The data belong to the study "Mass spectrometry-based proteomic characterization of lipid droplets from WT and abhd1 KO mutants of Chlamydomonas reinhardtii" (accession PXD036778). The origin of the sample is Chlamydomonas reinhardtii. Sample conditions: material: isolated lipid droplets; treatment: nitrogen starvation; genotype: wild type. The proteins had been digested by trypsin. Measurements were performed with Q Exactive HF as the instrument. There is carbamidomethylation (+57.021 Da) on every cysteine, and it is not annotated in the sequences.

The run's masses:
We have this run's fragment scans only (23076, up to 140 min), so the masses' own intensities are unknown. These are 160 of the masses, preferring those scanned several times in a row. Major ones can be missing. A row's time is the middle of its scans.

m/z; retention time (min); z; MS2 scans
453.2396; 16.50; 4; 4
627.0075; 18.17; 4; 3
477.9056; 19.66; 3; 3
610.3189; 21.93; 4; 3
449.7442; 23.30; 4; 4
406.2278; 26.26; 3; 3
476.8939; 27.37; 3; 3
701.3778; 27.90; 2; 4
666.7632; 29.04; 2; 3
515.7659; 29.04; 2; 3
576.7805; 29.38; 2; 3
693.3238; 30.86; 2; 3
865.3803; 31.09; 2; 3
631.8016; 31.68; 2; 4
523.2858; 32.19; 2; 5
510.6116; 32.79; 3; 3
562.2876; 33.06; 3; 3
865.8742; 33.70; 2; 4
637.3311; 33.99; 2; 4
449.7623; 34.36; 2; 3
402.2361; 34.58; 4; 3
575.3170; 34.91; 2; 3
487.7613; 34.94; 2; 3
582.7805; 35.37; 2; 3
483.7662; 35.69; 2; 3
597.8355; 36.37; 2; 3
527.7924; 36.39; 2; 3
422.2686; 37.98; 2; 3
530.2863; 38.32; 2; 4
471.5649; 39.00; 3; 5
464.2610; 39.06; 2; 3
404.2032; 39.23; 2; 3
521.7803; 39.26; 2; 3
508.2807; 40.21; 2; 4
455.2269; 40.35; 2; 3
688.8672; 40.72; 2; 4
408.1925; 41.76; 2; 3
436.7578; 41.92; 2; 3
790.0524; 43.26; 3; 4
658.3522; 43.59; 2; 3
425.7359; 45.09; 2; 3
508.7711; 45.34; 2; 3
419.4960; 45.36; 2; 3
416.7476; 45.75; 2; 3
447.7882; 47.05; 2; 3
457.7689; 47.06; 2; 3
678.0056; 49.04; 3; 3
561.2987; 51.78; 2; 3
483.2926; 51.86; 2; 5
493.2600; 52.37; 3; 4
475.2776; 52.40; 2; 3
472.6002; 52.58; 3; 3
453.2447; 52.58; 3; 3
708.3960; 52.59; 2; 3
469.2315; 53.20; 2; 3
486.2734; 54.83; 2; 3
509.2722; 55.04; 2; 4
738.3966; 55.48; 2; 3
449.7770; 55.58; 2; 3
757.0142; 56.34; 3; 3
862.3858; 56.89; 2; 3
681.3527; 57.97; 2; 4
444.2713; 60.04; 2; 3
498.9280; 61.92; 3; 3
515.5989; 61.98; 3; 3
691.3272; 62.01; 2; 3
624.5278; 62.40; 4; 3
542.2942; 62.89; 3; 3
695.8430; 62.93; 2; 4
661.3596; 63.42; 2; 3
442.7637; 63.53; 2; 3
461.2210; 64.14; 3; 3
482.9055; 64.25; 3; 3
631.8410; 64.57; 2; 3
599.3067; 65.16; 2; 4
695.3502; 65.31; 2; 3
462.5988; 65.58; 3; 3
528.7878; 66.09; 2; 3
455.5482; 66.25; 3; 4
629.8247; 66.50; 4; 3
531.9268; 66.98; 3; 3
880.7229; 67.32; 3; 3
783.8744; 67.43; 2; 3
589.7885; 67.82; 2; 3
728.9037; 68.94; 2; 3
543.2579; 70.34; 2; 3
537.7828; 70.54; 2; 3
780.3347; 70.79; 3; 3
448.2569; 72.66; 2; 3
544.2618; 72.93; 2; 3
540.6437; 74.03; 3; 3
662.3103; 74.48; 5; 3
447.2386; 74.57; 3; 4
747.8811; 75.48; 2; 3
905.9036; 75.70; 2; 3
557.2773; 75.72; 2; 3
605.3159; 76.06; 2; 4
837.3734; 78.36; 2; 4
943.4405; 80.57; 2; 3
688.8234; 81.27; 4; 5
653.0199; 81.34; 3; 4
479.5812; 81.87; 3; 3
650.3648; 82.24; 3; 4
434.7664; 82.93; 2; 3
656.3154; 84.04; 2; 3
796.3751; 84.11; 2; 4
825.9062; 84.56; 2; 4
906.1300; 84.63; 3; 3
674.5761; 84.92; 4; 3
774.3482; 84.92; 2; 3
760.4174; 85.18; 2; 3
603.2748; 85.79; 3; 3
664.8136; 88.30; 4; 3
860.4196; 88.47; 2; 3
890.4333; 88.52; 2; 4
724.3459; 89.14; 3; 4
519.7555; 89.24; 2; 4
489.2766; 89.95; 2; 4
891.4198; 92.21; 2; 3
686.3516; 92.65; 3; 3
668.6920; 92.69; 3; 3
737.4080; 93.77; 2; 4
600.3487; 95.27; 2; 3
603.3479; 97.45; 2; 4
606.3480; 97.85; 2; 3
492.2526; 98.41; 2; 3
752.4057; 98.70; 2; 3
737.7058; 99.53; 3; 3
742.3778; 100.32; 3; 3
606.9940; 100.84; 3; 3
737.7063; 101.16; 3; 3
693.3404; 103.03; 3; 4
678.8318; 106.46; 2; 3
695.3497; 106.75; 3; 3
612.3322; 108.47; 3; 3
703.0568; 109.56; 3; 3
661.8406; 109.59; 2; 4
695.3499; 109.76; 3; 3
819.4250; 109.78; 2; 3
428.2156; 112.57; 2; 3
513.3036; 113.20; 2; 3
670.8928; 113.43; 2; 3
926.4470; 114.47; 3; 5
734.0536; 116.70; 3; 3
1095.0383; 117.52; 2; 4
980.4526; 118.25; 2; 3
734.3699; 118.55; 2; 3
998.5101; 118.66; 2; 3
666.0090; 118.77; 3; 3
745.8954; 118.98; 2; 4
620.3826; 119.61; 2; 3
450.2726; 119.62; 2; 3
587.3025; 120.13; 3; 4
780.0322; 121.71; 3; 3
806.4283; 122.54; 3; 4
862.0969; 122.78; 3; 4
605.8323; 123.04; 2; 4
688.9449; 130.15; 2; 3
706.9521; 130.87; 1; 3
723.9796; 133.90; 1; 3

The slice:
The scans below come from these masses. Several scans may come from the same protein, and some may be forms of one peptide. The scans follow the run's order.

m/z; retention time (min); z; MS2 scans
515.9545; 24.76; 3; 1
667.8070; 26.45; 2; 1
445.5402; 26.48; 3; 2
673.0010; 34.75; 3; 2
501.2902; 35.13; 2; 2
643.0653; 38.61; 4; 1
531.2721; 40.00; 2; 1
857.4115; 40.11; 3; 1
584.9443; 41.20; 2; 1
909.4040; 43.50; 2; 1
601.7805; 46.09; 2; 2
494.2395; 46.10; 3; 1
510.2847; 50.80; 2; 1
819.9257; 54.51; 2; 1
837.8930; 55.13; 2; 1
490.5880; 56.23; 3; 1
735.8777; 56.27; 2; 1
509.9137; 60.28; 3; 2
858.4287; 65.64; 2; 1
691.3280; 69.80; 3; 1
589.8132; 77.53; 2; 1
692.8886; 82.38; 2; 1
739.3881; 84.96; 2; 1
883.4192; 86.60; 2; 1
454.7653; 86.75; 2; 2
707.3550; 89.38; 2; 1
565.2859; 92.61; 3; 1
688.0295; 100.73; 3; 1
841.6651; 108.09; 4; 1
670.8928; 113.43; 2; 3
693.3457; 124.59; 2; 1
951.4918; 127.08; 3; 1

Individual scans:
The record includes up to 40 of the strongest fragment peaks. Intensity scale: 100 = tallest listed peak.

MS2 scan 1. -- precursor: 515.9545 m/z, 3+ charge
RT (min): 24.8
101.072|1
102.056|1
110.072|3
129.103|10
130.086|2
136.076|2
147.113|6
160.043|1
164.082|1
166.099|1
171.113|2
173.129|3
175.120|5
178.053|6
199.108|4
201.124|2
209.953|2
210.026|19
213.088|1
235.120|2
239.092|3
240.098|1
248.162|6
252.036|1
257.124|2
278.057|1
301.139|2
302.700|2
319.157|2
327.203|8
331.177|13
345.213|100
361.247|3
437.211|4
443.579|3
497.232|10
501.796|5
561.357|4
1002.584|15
Peptide: VTQQSPDTKTVITK
Probability: 0.90
Protein: Uncharacterized protein (CHLRE_16g651550v5, A8J9F6)
Fragment annotation: 147.113 -> y1, 248.162 -> y2, 361.247 -> y3, 561.357 -> y5, 1002.584 -> y9, 501.796 -> y9++, 201.124 -> b2, 129.103 -> y1-H2O, 130.086 -> y1-NH3, 173.129 -> a2, 101.072 -> imm. Q

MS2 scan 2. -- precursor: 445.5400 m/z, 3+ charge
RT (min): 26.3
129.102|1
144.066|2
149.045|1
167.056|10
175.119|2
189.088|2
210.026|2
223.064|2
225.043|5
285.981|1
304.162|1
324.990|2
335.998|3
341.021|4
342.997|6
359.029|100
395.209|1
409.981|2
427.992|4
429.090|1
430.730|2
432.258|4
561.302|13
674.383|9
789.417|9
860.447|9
Peptide: DTEEADIEKER
Probability: 0.99
Protein: Uncharacterized protein (CHLRE_02g107550v5, A8I3U7)
Fragment annotation: 175.119 -> y1, 304.162 -> y2, 432.258 -> y3, 561.302 -> y4, 674.383 -> y5, 789.417 -> y6, 395.209 -> y6++, 860.447 -> y7, 430.730 -> y7++, 189.088 -> a2

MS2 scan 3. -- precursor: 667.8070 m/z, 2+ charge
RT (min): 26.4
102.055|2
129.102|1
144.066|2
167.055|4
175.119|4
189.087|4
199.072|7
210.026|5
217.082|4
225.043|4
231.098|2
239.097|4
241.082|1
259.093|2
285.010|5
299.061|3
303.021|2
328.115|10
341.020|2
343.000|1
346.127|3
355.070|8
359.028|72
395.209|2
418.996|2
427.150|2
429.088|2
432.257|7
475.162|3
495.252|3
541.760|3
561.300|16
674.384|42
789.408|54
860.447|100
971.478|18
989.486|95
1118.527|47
Same neutral mass as scan 2, in a different charge state and at about the same time. The peaks in common include scan 2's y1, y3, y4, y5, y6, y6++ and y7.
Peptide: DTEEADIEKER
Probability: 0.99
Protein: Uncharacterized protein (CHLRE_02g107550v5, A8I3U7)
Fragment annotation: 175.119 -> y1, 432.257 -> y3, 561.300 -> y4, 674.384 -> y5, 789.408 -> y6, 395.209 -> y6++, 860.447 -> y7, 989.486 -> y8, 495.252 -> y8++, 1118.527 -> y9, 217.082 -> b2, 346.127 -> b3, 475.162 -> b4, 971.478 -> y8-H2O, 199.072 -> b2-H2O, 328.115 -> b3-H2O, 189.087 -> a2, 231.098 -> internal TE, 241.082 -> internal EE-H2O, 259.093 -> internal EE, 102.055 -> imm. E

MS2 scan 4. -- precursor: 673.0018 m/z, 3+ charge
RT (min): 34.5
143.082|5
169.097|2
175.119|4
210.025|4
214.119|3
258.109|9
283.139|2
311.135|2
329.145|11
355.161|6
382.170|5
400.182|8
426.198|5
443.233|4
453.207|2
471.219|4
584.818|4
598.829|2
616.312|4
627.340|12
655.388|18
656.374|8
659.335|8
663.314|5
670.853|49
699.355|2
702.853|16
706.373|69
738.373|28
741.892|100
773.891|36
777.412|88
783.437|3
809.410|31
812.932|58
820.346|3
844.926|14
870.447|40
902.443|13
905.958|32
Peptide: AAADAAAASGGQGM(+15.99)AQLVRER
Probability: 0.90
Protein: Phospholipid/glycerol acyltransferase domain-containing protein (CHLRE_17g707300v5, A0A2K3CPD5)
Fragment annotation: 175.119 -> y1, 659.335 -> y12++, 702.853 -> y13++, 738.373 -> y14++, 773.891 -> y15++, 809.410 -> y16++, 844.926 -> y17++, 902.443 -> y18++, 143.082 -> b2, 214.119 -> b3, 329.145 -> b4, 400.182 -> b5, 471.219 -> b6, 443.233 -> y3-NH3, 655.388 -> y5-NH3, 627.340 -> y12-CH4SO++, 670.853 -> y13-CH4SO++, 706.373 -> y14-CH4SO++, 741.892 -> y15-CH4SO++, 777.412 -> y16-CH4SO++, 812.932 -> y17-CH4SO++, 870.447 -> y18-CH4SO++, 311.135 -> b4-H2O, 382.170 -> b5-H2O, 453.207 -> b6-H2O, 258.109 -> internal AAD

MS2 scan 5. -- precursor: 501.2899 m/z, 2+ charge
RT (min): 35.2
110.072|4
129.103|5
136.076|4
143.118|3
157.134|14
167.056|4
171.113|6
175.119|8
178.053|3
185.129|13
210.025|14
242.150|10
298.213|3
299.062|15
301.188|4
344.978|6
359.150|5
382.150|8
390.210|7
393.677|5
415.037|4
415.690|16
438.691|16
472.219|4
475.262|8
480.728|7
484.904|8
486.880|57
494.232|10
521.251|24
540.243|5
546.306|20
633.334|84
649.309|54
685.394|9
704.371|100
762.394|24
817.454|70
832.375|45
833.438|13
Peptide: ALLASAATQR
Probability: 0.99
Protein: Uncharacterized protein mtA4 (mtA4, Q6PLP7)
Fragment annotation: 175.119 -> y1, 475.262 -> y4, 546.306 -> y5, 633.334 -> y6, 704.371 -> y7, 817.454 -> y8, 185.129 -> b2, 298.213 -> b3, 157.134 -> a2
Apparently also in the isolation window: VAAIQMTGGR, charge 2, m/z 502.27; its peaks: 171.113 -> b2, 242.150 -> b3, 390.210 -> y4, 521.251 -> y5, 649.309 -> y6, 762.394 -> y7

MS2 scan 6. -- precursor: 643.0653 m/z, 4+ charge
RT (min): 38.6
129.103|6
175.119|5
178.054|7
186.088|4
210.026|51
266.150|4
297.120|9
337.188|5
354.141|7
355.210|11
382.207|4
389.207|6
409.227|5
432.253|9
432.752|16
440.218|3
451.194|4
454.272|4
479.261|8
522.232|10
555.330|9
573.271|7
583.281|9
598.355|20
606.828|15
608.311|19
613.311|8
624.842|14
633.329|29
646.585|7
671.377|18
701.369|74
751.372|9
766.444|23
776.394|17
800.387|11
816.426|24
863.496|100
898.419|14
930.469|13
Peptide: QGQGPAGSDKADVAATGQNGGFTVHAK
Probability: 0.60
Protein: Phospholipid/glycerol acyltransferase domain-containing protein (CHLRE_17g707300v5, A0A2K3CPD5), if the peptide is right
Fragment annotation: 355.210 -> y3, 454.272 -> y4, 555.330 -> y5, 816.426 -> y8, 930.469 -> y9, 186.088 -> b2, 129.103 -> y1-H2O, 297.120 -> b3-NH3, 354.141 -> b4-NH3, 451.194 -> b5-NH3, 522.232 -> b6-NH3

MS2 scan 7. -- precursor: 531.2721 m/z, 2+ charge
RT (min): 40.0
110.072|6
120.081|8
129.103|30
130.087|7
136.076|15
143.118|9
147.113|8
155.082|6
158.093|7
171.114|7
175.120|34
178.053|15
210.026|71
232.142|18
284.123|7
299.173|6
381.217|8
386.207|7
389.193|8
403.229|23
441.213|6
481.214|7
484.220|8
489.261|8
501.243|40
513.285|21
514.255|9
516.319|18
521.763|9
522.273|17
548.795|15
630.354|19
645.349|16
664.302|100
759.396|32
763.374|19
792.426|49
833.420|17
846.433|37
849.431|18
Peptide: QGLVYGPDGR
Probability: 0.99
Protein: Aldehyde dehydrogenase domain-containing protein (CHLRE_12g501050v5, A0A2K3D385)
Fragment annotation: 175.120 -> y1, 232.142 -> y2, 501.243 -> y5, 664.302 -> y6, 763.374 -> y7, 299.173 -> b3, 484.220 -> y5-NH3, 381.217 -> b4-NH3, 158.093 -> a2, 522.273 -> p-H2O++, 136.076 -> imm. Y

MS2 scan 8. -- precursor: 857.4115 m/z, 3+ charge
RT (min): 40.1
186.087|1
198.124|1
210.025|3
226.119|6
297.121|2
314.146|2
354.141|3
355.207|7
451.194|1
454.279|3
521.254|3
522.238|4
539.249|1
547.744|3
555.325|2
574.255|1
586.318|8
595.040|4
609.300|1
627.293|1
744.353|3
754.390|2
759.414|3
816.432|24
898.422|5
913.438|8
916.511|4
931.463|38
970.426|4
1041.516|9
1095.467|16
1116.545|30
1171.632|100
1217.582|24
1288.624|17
Peptide: QGQGPAGSDKADVAATGQN(+0.98)GGFTVHAK
Probability: 0.85
Protein: Phospholipid/glycerol acyltransferase domain-containing protein (CHLRE_17g707300v5, A0A2K3CPD5)
Fragment annotation: 355.207 -> y3, 454.279 -> y4, 555.325 -> y5, 759.414 -> y7, 816.432 -> y8, 931.463 -> y9, 1116.545 -> y11, 1217.582 -> y12, 609.300 -> y12++, 1288.624 -> y13, 186.087 -> b2, 314.146 -> b3, 539.249 -> b6, 913.438 -> y9-H2O, 1041.516 -> y10-H2O, 297.121 -> b3-NH3, 354.141 -> b4-NH3, 451.194 -> b5-NH3, 521.254 -> b6-H2O, 522.238 -> b6-NH3, 1095.467 -> b12-NH3, 547.744 -> b12-H2O++, 226.119 -> internal GPA

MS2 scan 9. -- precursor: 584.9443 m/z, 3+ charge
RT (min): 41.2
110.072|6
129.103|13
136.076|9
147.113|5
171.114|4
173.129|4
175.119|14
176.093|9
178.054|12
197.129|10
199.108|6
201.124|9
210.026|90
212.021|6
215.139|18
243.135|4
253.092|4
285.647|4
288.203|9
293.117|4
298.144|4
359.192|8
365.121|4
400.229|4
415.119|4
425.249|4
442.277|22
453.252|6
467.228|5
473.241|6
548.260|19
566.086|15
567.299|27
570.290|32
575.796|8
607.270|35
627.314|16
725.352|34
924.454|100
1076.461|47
Peptide: IDPTIHDGGGYGPGGPDK
Probability: 0.90
Protein: Fibronectin type-III domain-containing protein (CHLRE_13g590400v5, A8IW64)
Fragment annotation: 147.113 -> y1, 359.192 -> y3, 473.241 -> y5, 570.290 -> y6, 285.647 -> y6++, 627.314 -> y7, 1076.461 -> y12, 607.270 -> y13++, 129.103 -> y1-H2O, 201.124 -> a2, 467.228 -> internal TIHD, 110.072 -> imm. H, 136.076 -> imm. Y

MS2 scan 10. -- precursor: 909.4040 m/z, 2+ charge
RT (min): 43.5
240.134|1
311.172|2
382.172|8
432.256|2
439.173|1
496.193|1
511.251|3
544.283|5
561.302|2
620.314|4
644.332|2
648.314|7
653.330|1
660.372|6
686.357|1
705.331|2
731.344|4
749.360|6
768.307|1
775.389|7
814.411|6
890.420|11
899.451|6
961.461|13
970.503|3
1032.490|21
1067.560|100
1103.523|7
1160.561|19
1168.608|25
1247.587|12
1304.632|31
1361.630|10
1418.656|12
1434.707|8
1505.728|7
Peptide: GGGGGGGGGGSGAAADDVESAVR
Probability: 0.99
Protein: t-SNARE coiled-coil homology domain-containing protein (CHLRE_01g010700v5, A0A2K3E5E3)
Fragment annotation: 432.256 -> y4, 561.302 -> y5, 660.372 -> y6, 775.389 -> y7, 890.420 -> y8, 961.461 -> y9, 1032.490 -> y10, 1103.523 -> y11, 1160.561 -> y12, 1247.587 -> y13, 1304.632 -> y14, 1361.630 -> y15, 1418.656 -> y16, 544.283 -> y5-NH3, 439.173 -> b8-H2O, 496.193 -> b9-H2O, 768.307 -> b13-H2O

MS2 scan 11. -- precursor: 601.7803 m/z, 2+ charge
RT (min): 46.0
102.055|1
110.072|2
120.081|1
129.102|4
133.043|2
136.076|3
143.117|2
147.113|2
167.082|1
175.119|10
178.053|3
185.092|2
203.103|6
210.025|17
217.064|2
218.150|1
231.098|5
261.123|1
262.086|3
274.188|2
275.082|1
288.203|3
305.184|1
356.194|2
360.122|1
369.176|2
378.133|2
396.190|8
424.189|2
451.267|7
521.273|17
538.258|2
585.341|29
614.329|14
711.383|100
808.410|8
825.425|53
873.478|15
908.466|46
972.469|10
Peptide: TEM(+15.99)NPYYLR
Probability: 0.99
Protein: Uncharacterized protein (CHLRE_13g607550v5, A0A2K3D1K4)
Fragment annotation: 175.119 -> y1, 288.203 -> y2, 451.267 -> y3, 614.329 -> y4, 711.383 -> y5, 356.194 -> y5++, 825.425 -> y6, 972.469 -> y7, 231.098 -> b2, 378.133 -> b3, 908.466 -> y7-CH4SO, 360.122 -> b3-H2O, 203.103 -> a2, 261.123 -> internal PY, 262.086 -> internal M(+15.99)N, 424.189 -> internal PYY, 102.055 -> imm. E, 136.076 -> imm. Y

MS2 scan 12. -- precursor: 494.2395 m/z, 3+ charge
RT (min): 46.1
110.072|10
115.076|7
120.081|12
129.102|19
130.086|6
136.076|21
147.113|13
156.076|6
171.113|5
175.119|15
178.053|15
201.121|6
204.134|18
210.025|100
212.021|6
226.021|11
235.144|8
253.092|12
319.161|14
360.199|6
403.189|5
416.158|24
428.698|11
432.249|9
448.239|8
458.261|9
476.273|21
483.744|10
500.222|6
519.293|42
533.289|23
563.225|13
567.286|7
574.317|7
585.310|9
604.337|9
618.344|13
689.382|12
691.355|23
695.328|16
Peptide: VYDHFQSATLDGK
Probability: 0.99
Protein: Dolichyl-diphosphooligosaccharide--protein glycosyltransferase 48 kDa subunit (CHLRE_14g614100v5, A0A2K3CXI7)
Fragment annotation: 147.113 -> y1, 204.134 -> y2, 319.161 -> y3, 432.249 -> y4, 533.289 -> y5, 604.337 -> y6, 691.355 -> y7, 483.744 -> y9++, 129.102 -> y1-H2O, 130.086 -> y1-NH3, 235.144 -> a2, 416.158 -> internal YDH, 500.222 -> internal HFQS, 563.225 -> internal YDHF, 110.072 -> imm. H, 120.081 -> imm. F, 136.076 -> imm. Y

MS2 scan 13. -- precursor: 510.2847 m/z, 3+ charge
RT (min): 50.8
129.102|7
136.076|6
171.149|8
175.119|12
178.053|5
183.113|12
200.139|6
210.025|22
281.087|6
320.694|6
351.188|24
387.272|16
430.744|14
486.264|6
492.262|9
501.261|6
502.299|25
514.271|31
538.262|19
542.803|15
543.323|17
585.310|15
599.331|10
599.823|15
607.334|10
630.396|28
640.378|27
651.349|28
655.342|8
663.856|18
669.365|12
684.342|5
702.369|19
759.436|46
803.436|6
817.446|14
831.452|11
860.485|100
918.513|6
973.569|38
Peptide: QVAEQLTEKDVIR
Probability: 0.99
Protein: Uncharacterized protein (CHLRE_02g107550v5, A8I3U7)
Fragment annotation: 175.119 -> y1, 387.272 -> y3, 502.299 -> y4, 630.396 -> y5, 759.436 -> y6, 860.485 -> y7, 430.744 -> y7++, 973.569 -> y8, 669.365 -> b6, 514.271 -> b9++, 542.803 -> y9-NH3++, 607.334 -> y10-NH3++, 538.262 -> b5-H2O, 200.139 -> a2

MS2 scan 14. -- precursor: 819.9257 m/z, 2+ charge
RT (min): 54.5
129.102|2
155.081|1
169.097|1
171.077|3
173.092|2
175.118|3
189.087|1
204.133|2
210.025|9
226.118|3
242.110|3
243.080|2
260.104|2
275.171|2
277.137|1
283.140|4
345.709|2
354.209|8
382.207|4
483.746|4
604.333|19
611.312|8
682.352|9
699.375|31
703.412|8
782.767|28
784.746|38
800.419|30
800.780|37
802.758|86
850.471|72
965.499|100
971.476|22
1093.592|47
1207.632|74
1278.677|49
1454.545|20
Peptide: STATANKDFVNTLTR
Probability: 0.99
Protein: Dolichyl-diphosphooligosaccharide--protein glycosyltransferase 48 kDa subunit (CHLRE_14g614100v5, A0A2K3CXI7)
Fragment annotation: 175.118 -> y1, 604.333 -> y5, 703.412 -> y6, 850.471 -> y7, 965.499 -> y8, 1093.592 -> y9, 1207.632 -> y10, 1278.677 -> y11, 189.087 -> b2, 682.352 -> b13++, 171.077 -> b2-H2O, 242.110 -> b3-H2O, 155.081 -> internal TA-H2O, 173.092 -> internal TA

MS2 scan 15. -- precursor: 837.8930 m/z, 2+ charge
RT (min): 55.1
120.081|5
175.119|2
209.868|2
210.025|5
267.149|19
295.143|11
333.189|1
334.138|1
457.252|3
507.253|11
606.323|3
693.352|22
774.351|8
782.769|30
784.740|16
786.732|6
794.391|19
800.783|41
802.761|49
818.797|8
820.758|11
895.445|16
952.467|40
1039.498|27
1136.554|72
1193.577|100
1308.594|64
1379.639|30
Peptide: FFADGPSGTTSVSSASR isolated at M+1
Probability: 0.99
Protein: Wax synthase domain-containing protein (CHLRE_06g308700v5, A0A2K3DRK0)
Fragment annotation: 175.119 -> y1, 333.189 -> y3, 507.253 -> y5, 606.323 -> y6, 693.352 -> y7, 794.391 -> y8, 895.445 -> y9, 952.467 -> y10, 1039.498 -> y11, 1136.554 -> y12, 1193.577 -> y13, 1308.594 -> y14, 1379.639 -> y15, 295.143 -> b2, 267.149 -> a2, 334.138 -> internal FAD, 120.081 -> imm. F

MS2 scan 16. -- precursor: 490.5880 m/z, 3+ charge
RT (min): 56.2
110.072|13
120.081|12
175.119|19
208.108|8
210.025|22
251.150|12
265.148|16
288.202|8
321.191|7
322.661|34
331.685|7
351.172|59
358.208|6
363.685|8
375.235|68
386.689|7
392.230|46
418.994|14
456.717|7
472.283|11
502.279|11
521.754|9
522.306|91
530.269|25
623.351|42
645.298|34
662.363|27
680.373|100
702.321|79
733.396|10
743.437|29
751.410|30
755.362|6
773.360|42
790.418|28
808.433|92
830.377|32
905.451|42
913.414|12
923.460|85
Peptide: QPLAHDGAGTFSLR
Probability: 0.99
Protein: Dolichyl-diphosphooligosaccharide--protein glycosyltransferase 48 kDa subunit (CHLRE_14g614100v5, A0A2K3CXI7)
Fragment annotation: 175.119 -> y1, 288.202 -> y2, 375.235 -> y3, 522.306 -> y4, 623.351 -> y5, 680.373 -> y6, 751.410 -> y7, 808.433 -> y8, 923.460 -> y9, 358.208 -> y3-NH3, 662.363 -> y6-H2O, 331.685 -> y6-H2O++, 733.396 -> y7-H2O, 790.418 -> y8-H2O, 905.451 -> y9-H2O, 521.754 -> y10-H2O++, 208.108 -> b2-H2O, 321.191 -> b3-H2O, 392.230 -> b4-H2O, 530.269 -> b5-NH3, 265.148 -> b5-H2O++, 645.298 -> b6-NH3, 322.661 -> b6-H2O++, 702.321 -> b7-NH3, 351.172 -> b7-H2O++, 773.360 -> b8-NH3, 386.689 -> b8-H2O++, 830.377 -> b9-NH3, 110.072 -> imm. H, 120.081 -> imm. F

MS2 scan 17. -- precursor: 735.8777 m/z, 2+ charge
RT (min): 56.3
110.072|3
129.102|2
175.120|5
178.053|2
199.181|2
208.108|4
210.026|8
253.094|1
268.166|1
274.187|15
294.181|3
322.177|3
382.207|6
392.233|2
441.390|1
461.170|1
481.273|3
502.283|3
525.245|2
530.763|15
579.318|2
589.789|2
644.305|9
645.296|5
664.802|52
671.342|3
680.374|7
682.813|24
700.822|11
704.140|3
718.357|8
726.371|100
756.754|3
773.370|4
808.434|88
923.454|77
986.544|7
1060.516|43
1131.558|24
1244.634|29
Peptide: QPLAHDGAGTFSLR isolated at M+1
Probability: 0.99
Protein: Dolichyl-diphosphooligosaccharide--protein glycosyltransferase 48 kDa subunit (CHLRE_14g614100v5, A0A2K3CXI7)
Fragment annotation: 175.120 -> y1, 680.374 -> y6, 808.434 -> y8, 923.454 -> y9, 1060.516 -> y10, 530.763 -> y10++, 1131.558 -> y11, 1244.634 -> y12, 671.342 -> y13++, 208.108 -> b2-H2O, 322.177 -> b3-NH3, 392.233 -> b4-H2O, 644.305 -> b6-H2O, 645.296 -> b6-NH3, 773.370 -> b8-NH3, 726.371 -> p-H2O++, 253.094 -> internal HD, 110.072 -> imm. H

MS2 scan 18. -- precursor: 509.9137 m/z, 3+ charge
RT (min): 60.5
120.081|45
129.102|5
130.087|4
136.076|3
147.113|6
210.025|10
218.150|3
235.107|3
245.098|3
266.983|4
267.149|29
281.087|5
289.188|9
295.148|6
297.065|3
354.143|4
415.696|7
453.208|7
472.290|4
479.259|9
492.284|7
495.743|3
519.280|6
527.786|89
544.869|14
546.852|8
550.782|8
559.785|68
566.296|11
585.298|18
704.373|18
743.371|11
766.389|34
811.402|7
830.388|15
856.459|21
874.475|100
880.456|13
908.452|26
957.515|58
Peptide: FFDPM(+15.99)GLSRGDAAK
Probability: 0.99
Protein: Chlorophyll a-b binding protein, chloroplastic (LhcI-7, Q75VY4)
Fragment annotation: 147.113 -> y1, 218.150 -> y2, 289.188 -> y3, 704.373 -> y7, 874.475 -> y9, 559.785 -> y11++, 295.148 -> b2, 129.102 -> y1-H2O, 130.087 -> y1-NH3, 856.459 -> y9-H2O, 957.515 -> y10-CH4SO, 527.786 -> y11-CH4SO++, 550.782 -> y11-H2O++, 267.149 -> a2, 245.098 -> internal PM(+15.99), 120.081 -> imm. F

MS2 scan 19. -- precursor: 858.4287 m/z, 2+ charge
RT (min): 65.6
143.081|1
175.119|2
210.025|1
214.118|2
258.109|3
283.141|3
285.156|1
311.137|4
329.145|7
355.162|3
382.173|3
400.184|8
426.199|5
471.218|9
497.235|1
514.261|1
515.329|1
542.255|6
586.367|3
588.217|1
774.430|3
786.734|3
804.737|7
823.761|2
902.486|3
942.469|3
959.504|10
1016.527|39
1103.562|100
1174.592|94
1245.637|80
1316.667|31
Compared with scan 4, this peptide measures about 301.14 Da lighter. The peaks in common include scan 4's b2, b3, b4, b5, b6 and y1.
Peptide: AAADAAAASGGQGMAQLVR
Probability: 0.99
Protein: Phospholipid/glycerol acyltransferase domain-containing protein (CHLRE_17g707300v5, A0A2K3CPD5)
Fragment annotation: 175.119 -> y1, 515.329 -> y4, 586.367 -> y5, 774.430 -> y7, 902.486 -> y8, 959.504 -> y9, 1016.527 -> y10, 1103.562 -> y11, 1174.592 -> y12, 1245.637 -> y13, 1316.667 -> y14, 143.081 -> b2, 214.118 -> b3, 329.145 -> b4, 400.184 -> b5, 471.218 -> b6, 542.255 -> b7, 311.137 -> b4-H2O, 382.173 -> b5-H2O, 514.261 -> a7, 258.109 -> internal AAD, 285.156 -> internal AAAA

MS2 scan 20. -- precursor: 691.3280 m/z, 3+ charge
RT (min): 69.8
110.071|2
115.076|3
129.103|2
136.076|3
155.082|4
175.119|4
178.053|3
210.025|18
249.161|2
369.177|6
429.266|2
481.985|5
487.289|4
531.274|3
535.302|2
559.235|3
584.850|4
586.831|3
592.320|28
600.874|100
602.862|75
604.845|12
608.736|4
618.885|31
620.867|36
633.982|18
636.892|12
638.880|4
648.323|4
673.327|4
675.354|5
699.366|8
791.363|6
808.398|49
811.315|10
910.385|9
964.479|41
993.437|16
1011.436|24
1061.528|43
Peptide: TGDGEVHDVTPGVDTGFNVR
Probability: 0.90
Protein: Peptidase S9 prolyl oligopeptidase catalytic domain-containing protein (CHLRE_10g423300v5, A0A2K3D9C0)
Fragment annotation: 175.119 -> y1, 535.302 -> y4, 592.320 -> y5, 808.398 -> y7, 964.479 -> y9, 1061.528 -> y10, 531.274 -> y10++, 559.235 -> b6, 811.315 -> b8, 910.385 -> b9, 1011.436 -> b10, 675.354 -> y6-H2O, 791.363 -> y7-NH3, 993.437 -> b10-H2O, 369.177 -> internal PGVD, 110.071 -> imm. H

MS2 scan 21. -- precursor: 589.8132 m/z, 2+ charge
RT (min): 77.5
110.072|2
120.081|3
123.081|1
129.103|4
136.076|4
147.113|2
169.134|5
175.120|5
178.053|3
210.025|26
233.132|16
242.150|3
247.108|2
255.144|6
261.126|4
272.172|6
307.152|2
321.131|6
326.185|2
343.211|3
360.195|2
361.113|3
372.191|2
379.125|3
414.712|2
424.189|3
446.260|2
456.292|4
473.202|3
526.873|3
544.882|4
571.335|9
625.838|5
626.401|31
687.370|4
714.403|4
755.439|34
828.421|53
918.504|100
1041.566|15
Peptide: M(+15.99)IYEGILAPR
Probability: 0.99
Protein: HVA22-like protein (CHLRE_03g176930v5, A0A2K3DXH2)
Fragment annotation: 175.120 -> y1, 272.172 -> y2, 343.211 -> y3, 456.292 -> y4, 626.401 -> y6, 755.439 -> y7, 918.504 -> y8, 261.126 -> b2, 424.189 -> b3, 255.144 -> y2-NH3, 326.185 -> y3-NH3, 233.132 -> a2, 136.076 -> imm. Y

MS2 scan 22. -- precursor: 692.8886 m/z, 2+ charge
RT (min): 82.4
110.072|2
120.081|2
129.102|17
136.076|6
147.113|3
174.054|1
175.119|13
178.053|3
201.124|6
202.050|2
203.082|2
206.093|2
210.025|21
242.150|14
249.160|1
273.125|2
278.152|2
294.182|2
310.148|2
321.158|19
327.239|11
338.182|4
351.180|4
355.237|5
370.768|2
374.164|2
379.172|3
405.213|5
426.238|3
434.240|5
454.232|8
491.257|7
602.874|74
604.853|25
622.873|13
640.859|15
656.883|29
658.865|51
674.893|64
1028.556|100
Peptide: no peptide assigned

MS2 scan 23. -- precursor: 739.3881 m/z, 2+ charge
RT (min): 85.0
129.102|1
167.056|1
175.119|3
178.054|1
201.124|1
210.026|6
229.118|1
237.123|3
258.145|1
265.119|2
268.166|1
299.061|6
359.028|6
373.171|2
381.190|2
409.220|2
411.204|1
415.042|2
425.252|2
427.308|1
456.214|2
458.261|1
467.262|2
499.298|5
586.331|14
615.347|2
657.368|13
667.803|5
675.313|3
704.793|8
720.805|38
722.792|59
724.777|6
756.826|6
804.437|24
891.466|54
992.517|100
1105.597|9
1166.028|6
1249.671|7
Peptide: LDSGLTSFASGPAVR
Probability: 0.99
Protein: Peptidase S9 prolyl oligopeptidase catalytic domain-containing protein (CHLRE_10g423300v5, A0A2K3D9C0)
Fragment annotation: 175.119 -> y1, 499.298 -> y5, 586.331 -> y6, 657.368 -> y7, 804.437 -> y8, 891.466 -> y9, 992.517 -> y10, 1105.597 -> y11, 229.118 -> b2, 373.171 -> b4, 425.252 -> y4-NH3, 201.124 -> a2, 258.145 -> internal SGL, 268.166 -> internal PAV

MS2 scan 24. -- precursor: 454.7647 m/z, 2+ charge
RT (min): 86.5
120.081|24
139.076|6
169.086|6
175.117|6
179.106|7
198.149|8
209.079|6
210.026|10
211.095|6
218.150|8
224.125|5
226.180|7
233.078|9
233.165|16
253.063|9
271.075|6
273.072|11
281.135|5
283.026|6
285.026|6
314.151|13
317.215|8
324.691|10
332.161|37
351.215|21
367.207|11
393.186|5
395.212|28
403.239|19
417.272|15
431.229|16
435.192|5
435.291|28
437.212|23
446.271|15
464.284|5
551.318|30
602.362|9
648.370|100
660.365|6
Peptide: LFPSFVAK
Probability: 0.99
Protein: Phospholipid/glycerol acyltransferase domain-containing protein (CHLRE_17g707300v5, A0A2K3CPD5)
Fragment annotation: 218.150 -> y2, 317.215 -> y3, 464.284 -> y4, 551.318 -> y5, 648.370 -> y6, 324.691 -> y6++, 233.165 -> a2, 314.151 -> internal FPS-H2O, 332.161 -> internal FPS, 431.229 -> internal PSFV, 120.081 -> imm. F

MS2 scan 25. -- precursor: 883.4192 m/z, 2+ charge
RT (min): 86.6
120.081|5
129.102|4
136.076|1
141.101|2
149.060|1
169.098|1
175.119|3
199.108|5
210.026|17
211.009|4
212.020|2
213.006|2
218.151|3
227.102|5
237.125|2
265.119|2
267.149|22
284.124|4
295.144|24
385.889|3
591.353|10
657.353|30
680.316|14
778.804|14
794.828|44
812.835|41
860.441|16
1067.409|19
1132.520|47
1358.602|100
Peptide: FFLPEGSEDSPEAAAAK
Probability: 0.90
Protein: Vacuolar protein sorting-associated protein 51 homolog (CHLRE_09g404650v5, A0A2K3DCK6)
Fragment annotation: 218.151 -> y2, 657.353 -> y7, 1132.520 -> y12, 1358.602 -> y14, 295.144 -> b2, 129.102 -> y1-H2O, 267.149 -> a2, 199.108 -> internal PE-CO, 227.102 -> internal PE, 284.124 -> internal PEG, 120.081 -> imm. F

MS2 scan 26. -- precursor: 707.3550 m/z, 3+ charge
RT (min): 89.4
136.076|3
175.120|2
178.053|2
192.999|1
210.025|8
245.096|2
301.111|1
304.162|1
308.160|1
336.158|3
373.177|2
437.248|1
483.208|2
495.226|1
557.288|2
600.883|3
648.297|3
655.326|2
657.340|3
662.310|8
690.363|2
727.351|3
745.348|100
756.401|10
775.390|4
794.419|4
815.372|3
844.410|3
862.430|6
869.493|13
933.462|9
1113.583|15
Peptide: YGVTVHVLPM(+15.99)YVPSQEER
Probability: 0.99
Protein: Phospholipid/glycerol acyltransferase domain-containing protein (CHLRE_17g707300v5, A0A2K3CPD5)
Fragment annotation: 175.120 -> y1, 304.162 -> y2, 648.297 -> y5, 745.348 -> y6, 373.177 -> y6++, 844.410 -> y7, 657.340 -> b6, 756.401 -> b7, 869.493 -> b8, 1113.583 -> b10, 557.288 -> b10++, 727.351 -> y6-H2O, 245.096 -> internal PM(+15.99), 437.248 -> internal VTVH, 136.076 -> imm. Y

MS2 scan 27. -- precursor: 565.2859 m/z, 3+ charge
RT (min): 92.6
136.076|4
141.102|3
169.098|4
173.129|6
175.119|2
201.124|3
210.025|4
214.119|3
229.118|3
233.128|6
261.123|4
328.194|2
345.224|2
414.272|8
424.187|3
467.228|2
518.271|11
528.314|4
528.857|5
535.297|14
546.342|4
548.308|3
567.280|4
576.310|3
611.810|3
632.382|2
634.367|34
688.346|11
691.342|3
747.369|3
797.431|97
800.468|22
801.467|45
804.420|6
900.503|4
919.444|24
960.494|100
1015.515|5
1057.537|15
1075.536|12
Peptide: SLAAEFGVDLDDRGTK
Probability: 0.90
Protein: Dolichyl-diphosphooligosaccharide--protein glycosyltransferase 48 kDa subunit (CHLRE_14g614100v5, A0A2K3CXI7)
Fragment annotation: 576.310 -> y5, 691.342 -> y6, 804.420 -> y7, 919.444 -> y8, 1075.536 -> y10, 611.810 -> y11++, 747.369 -> y14++, 201.124 -> b2, 1057.537 -> y10-H2O, 173.129 -> a2

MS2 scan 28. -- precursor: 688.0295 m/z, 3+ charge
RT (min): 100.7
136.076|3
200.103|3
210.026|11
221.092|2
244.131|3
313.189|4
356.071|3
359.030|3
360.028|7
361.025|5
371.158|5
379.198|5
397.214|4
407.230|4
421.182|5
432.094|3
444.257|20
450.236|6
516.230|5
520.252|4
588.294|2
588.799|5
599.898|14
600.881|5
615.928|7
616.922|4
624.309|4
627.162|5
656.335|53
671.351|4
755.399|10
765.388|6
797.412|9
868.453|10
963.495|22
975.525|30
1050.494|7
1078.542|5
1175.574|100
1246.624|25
Peptide: QALTAAFLAPDAHVPDTPAR
Probability: 0.90
Protein: EF-hand domain-containing protein (CHLRE_08g375200v5, A0A2K3DHN4)
Fragment annotation: 444.257 -> y4, 656.335 -> y6, 755.399 -> y7, 963.495 -> y9, 1078.542 -> y10, 1175.574 -> y11, 588.294 -> y11++, 1246.624 -> y12, 200.103 -> b2, 313.189 -> b3, 671.351 -> y13-H2O++, 397.214 -> b4-NH3, 244.131 -> internal TAA, 421.182 -> internal PDAH, 520.252 -> internal PDAHV

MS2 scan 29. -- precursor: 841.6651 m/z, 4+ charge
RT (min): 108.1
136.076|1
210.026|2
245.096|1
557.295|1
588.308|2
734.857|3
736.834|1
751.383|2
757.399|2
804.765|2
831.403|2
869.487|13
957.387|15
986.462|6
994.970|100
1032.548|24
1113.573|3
Compared with scan 26, the neutral mass is about 1243.59 Da heavier. The peaks in common include scan 26's b8, b10 and b10++. Shifted by that mass, divided by the ion's charge: scan 26's y6++ to 994.970 (y17++ here).
Peptide: YGVTVHVLPM(+15.99)YVPSQEERDDPALYAENVR
Probability: 0.60
Protein: Phospholipid/glycerol acyltransferase domain-containing protein (CHLRE_17g707300v5, A0A2K3CPD5), if the peptide is right
Fragment annotation: 588.308 -> y5, 751.383 -> y6, 1032.548 -> y9, 994.970 -> y17++, 869.487 -> b8, 1113.573 -> b10, 557.295 -> b10++, 986.462 -> y17-NH3++, 245.096 -> internal PM(+15.99), 136.076 -> imm. Y

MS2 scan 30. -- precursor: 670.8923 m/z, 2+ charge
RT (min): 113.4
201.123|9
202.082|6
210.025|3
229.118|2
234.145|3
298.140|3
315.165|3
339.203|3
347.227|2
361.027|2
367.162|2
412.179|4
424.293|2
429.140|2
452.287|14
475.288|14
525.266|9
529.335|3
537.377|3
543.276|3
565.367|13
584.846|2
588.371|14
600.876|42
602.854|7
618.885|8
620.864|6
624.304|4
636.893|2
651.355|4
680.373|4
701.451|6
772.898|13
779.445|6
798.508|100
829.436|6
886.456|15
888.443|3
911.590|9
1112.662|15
Peptide: EVSNLPLIGAISK
Probability: 0.99
Protein: Phospholipid/glycerol acyltransferase domain-containing protein (CHLRE_17g707300v5, A0A2K3CPD5)
Fragment annotation: 234.145 -> y2, 347.227 -> y3, 475.288 -> y5, 588.371 -> y6, 701.451 -> y7, 798.508 -> y8, 911.590 -> y9, 1112.662 -> y11, 229.118 -> b2, 543.276 -> b5, 298.140 -> b3-H2O, 412.179 -> b4-H2O, 525.266 -> b5-H2O, 201.123 -> a2, 202.082 -> internal SN, 315.165 -> internal SNL, 452.287 -> internal PLIGA, 565.367 -> internal PLIGAI

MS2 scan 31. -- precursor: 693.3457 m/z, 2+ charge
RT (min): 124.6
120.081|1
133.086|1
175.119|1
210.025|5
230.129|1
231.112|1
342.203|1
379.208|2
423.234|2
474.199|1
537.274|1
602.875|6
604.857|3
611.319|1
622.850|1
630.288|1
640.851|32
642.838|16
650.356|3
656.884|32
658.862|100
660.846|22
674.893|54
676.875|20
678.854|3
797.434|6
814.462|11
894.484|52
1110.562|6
Peptide: QFTDPFLNTFR
Probability: 0.99
Protein: Fanciful K+ uptake-b family transporter (CHLRE_16g684300v5, A0A2K3CUV3)
Fragment annotation: 175.119 -> y1, 423.234 -> y3, 537.274 -> y4, 650.356 -> y5, 797.434 -> y6, 894.484 -> y7, 1110.562 -> y9, 474.199 -> b4-H2O, 120.081 -> imm. F

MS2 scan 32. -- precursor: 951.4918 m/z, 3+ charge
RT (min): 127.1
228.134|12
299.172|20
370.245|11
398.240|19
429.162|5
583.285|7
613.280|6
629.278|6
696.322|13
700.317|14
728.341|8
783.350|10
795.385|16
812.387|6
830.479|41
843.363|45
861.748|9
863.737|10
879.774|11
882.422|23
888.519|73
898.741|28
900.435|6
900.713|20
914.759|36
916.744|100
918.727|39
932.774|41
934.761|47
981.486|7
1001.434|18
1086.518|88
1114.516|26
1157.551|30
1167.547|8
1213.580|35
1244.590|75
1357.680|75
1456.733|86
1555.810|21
Peptide: GVAAVVSPDSELATVVLSAPATAYSHDPK
Probability: 0.90
Protein: Dolichyl-diphosphooligosaccharide--protein glycosyltransferase 48 kDa subunit (CHLRE_14g614100v5, A0A2K3CXI7)
Fragment annotation: 583.285 -> y5, 1086.518 -> y10, 1157.551 -> y11, 1244.590 -> y12, 1357.680 -> y13, 1456.733 -> y14, 1555.810 -> y15, 228.134 -> b3, 299.172 -> b4, 398.240 -> b5, 728.341 -> y6-H2O, 370.245 -> a5, 429.162 -> internal PDSE, 613.280 -> internal PDSELA

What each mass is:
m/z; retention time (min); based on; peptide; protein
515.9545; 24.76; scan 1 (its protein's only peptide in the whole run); VTQQSPDTKTVITK; Uncharacterized protein (A8J9F6) (rests on one peptide)
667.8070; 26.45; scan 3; DTEEADIEKER; Uncharacterized protein (A8I3U7)
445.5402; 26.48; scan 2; DTEEADIEKER; Uncharacterized protein (A8I3U7)
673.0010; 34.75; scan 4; AAADAAAASGGQGM(+15.99)AQLVRER; Phospholipid/glycerol acyltransferase domain-containing protein (A0A2K3CPD5)
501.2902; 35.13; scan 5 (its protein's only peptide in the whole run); ALLASAATQR; mtA4 (rests on one peptide)
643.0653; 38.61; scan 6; QGQGPAGSDKADVAATGQNGGFTVHAK (uncertain); Phospholipid/glycerol acyltransferase domain-containing protein (A0A2K3CPD5), if the peptide is right
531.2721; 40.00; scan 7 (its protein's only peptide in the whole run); QGLVYGPDGR; Aldehyde dehydrogenase domain-containing protein (A0A2K3D385) (rests on one peptide)
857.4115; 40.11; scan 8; QGQGPAGSDKADVAATGQN(+0.98)GGFTVHAK; Phospholipid/glycerol acyltransferase domain-containing protein (A0A2K3CPD5)
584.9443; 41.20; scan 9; IDPTIHDGGGYGPGGPDK; Fibronectin type-III domain-containing protein (A8IW64)
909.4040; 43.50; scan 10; GGGGGGGGGGSGAAADDVESAVR; t-SNARE coiled-coil homology domain-containing protein (A0A2K3E5E3)
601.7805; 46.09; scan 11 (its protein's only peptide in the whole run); TEM(+15.99)NPYYLR; Uncharacterized protein (A0A2K3D1K4) (rests on one peptide)
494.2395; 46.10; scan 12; VYDHFQSATLDGK; Dolichyl-diphosphooligosaccharide--protein glycosyltransferase 48 kDa subunit (A0A2K3CXI7)
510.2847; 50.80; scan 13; QVAEQLTEKDVIR; Uncharacterized protein (A8I3U7)
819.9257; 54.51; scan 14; STATANKDFVNTLTR; Dolichyl-diphosphooligosaccharide--protein glycosyltransferase 48 kDa subunit (A0A2K3CXI7)
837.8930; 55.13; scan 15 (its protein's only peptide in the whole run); FFADGPSGTTSVSSASR isolated at M+1; Wax synthase domain-containing protein (A0A2K3DRK0) (rests on one peptide)
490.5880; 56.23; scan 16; QPLAHDGAGTFSLR; Dolichyl-diphosphooligosaccharide--protein glycosyltransferase 48 kDa subunit (A0A2K3CXI7)
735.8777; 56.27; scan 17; QPLAHDGAGTFSLR isolated at M+1; Dolichyl-diphosphooligosaccharide--protein glycosyltransferase 48 kDa subunit (A0A2K3CXI7)
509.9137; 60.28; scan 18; FFDPM(+15.99)GLSRGDAAK; LhcI-7
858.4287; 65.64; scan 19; AAADAAAASGGQGMAQLVR; Phospholipid/glycerol acyltransferase domain-containing protein (A0A2K3CPD5)
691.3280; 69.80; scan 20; TGDGEVHDVTPGVDTGFNVR; Peptidase S9 prolyl oligopeptidase catalytic domain-containing protein (A0A2K3D9C0)
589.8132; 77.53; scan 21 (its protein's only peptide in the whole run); M(+15.99)IYEGILAPR; HVA22-like protein (A0A2K3DXH2) (rests on one peptide)
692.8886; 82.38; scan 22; no label; -
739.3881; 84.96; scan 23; LDSGLTSFASGPAVR; Peptidase S9 prolyl oligopeptidase catalytic domain-containing protein (A0A2K3D9C0)
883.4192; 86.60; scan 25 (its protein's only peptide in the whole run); FFLPEGSEDSPEAAAAK; Vacuolar protein sorting-associated protein 51 homolog (A0A2K3DCK6) (rests on one peptide)
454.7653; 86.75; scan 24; LFPSFVAK; Phospholipid/glycerol acyltransferase domain-containing protein (A0A2K3CPD5)
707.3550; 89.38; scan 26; YGVTVHVLPM(+15.99)YVPSQEER; Phospholipid/glycerol acyltransferase domain-containing protein (A0A2K3CPD5)
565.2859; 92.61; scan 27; SLAAEFGVDLDDRGTK; Dolichyl-diphosphooligosaccharide--protein glycosyltransferase 48 kDa subunit (A0A2K3CXI7)
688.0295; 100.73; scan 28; QALTAAFLAPDAHVPDTPAR; EF-hand domain-containing protein (A0A2K3DHN4)
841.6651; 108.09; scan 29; YGVTVHVLPM(+15.99)YVPSQEERDDPALYAENVR (uncertain); Phospholipid/glycerol acyltransferase domain-containing protein (A0A2K3CPD5), if the peptide is right
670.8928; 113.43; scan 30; EVSNLPLIGAISK; Phospholipid/glycerol acyltransferase domain-containing protein (A0A2K3CPD5)
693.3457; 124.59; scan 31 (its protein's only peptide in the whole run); QFTDPFLNTFR; Fanciful K+ uptake-b family transporter (A0A2K3CUV3) (rests on one peptide)
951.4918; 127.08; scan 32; GVAAVVSPDSELATVVLSAPATAYSHDPK; Dolichyl-diphosphooligosaccharide--protein glycosyltransferase 48 kDa subunit (A0A2K3CXI7)

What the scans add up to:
- Scans 2, 3 and 13: 2 peptides of Uncharacterized protein (CHLRE_02g107550v5, A8I3U7). These scans cover residues 116-126 and 159-171 of its 278 residues.
- Scans 4, 8, 19, 24, 26 and 30: 6 peptides of Phospholipid/glycerol acyltransferase domain-containing protein (CHLRE_17g707300v5, A0A2K3CPD5). These scans cover residues 148-155, 157-169, 192-212, 289-306 and 358-384 of its 386 residues. Scans 6 and 29 may belong here too.
- Scans 12, 14, 16, 17, 27 and 32: 5 peptides of Dolichyl-diphosphooligosaccharide--protein glycosyltransferase 48 kDa subunit (CHLRE_14g614100v5, A0A2K3CXI7). These scans cover residues 117-145, 175-203, 256-270 and 339-352 of its 424 residues.
- Scans 20 and 23: 2 peptides of Peptidase S9 prolyl oligopeptidase catalytic domain-containing protein (CHLRE_10g423300v5, A0A2K3D9C0). These scans cover residues 73-92 and 423-437 of its 815 residues.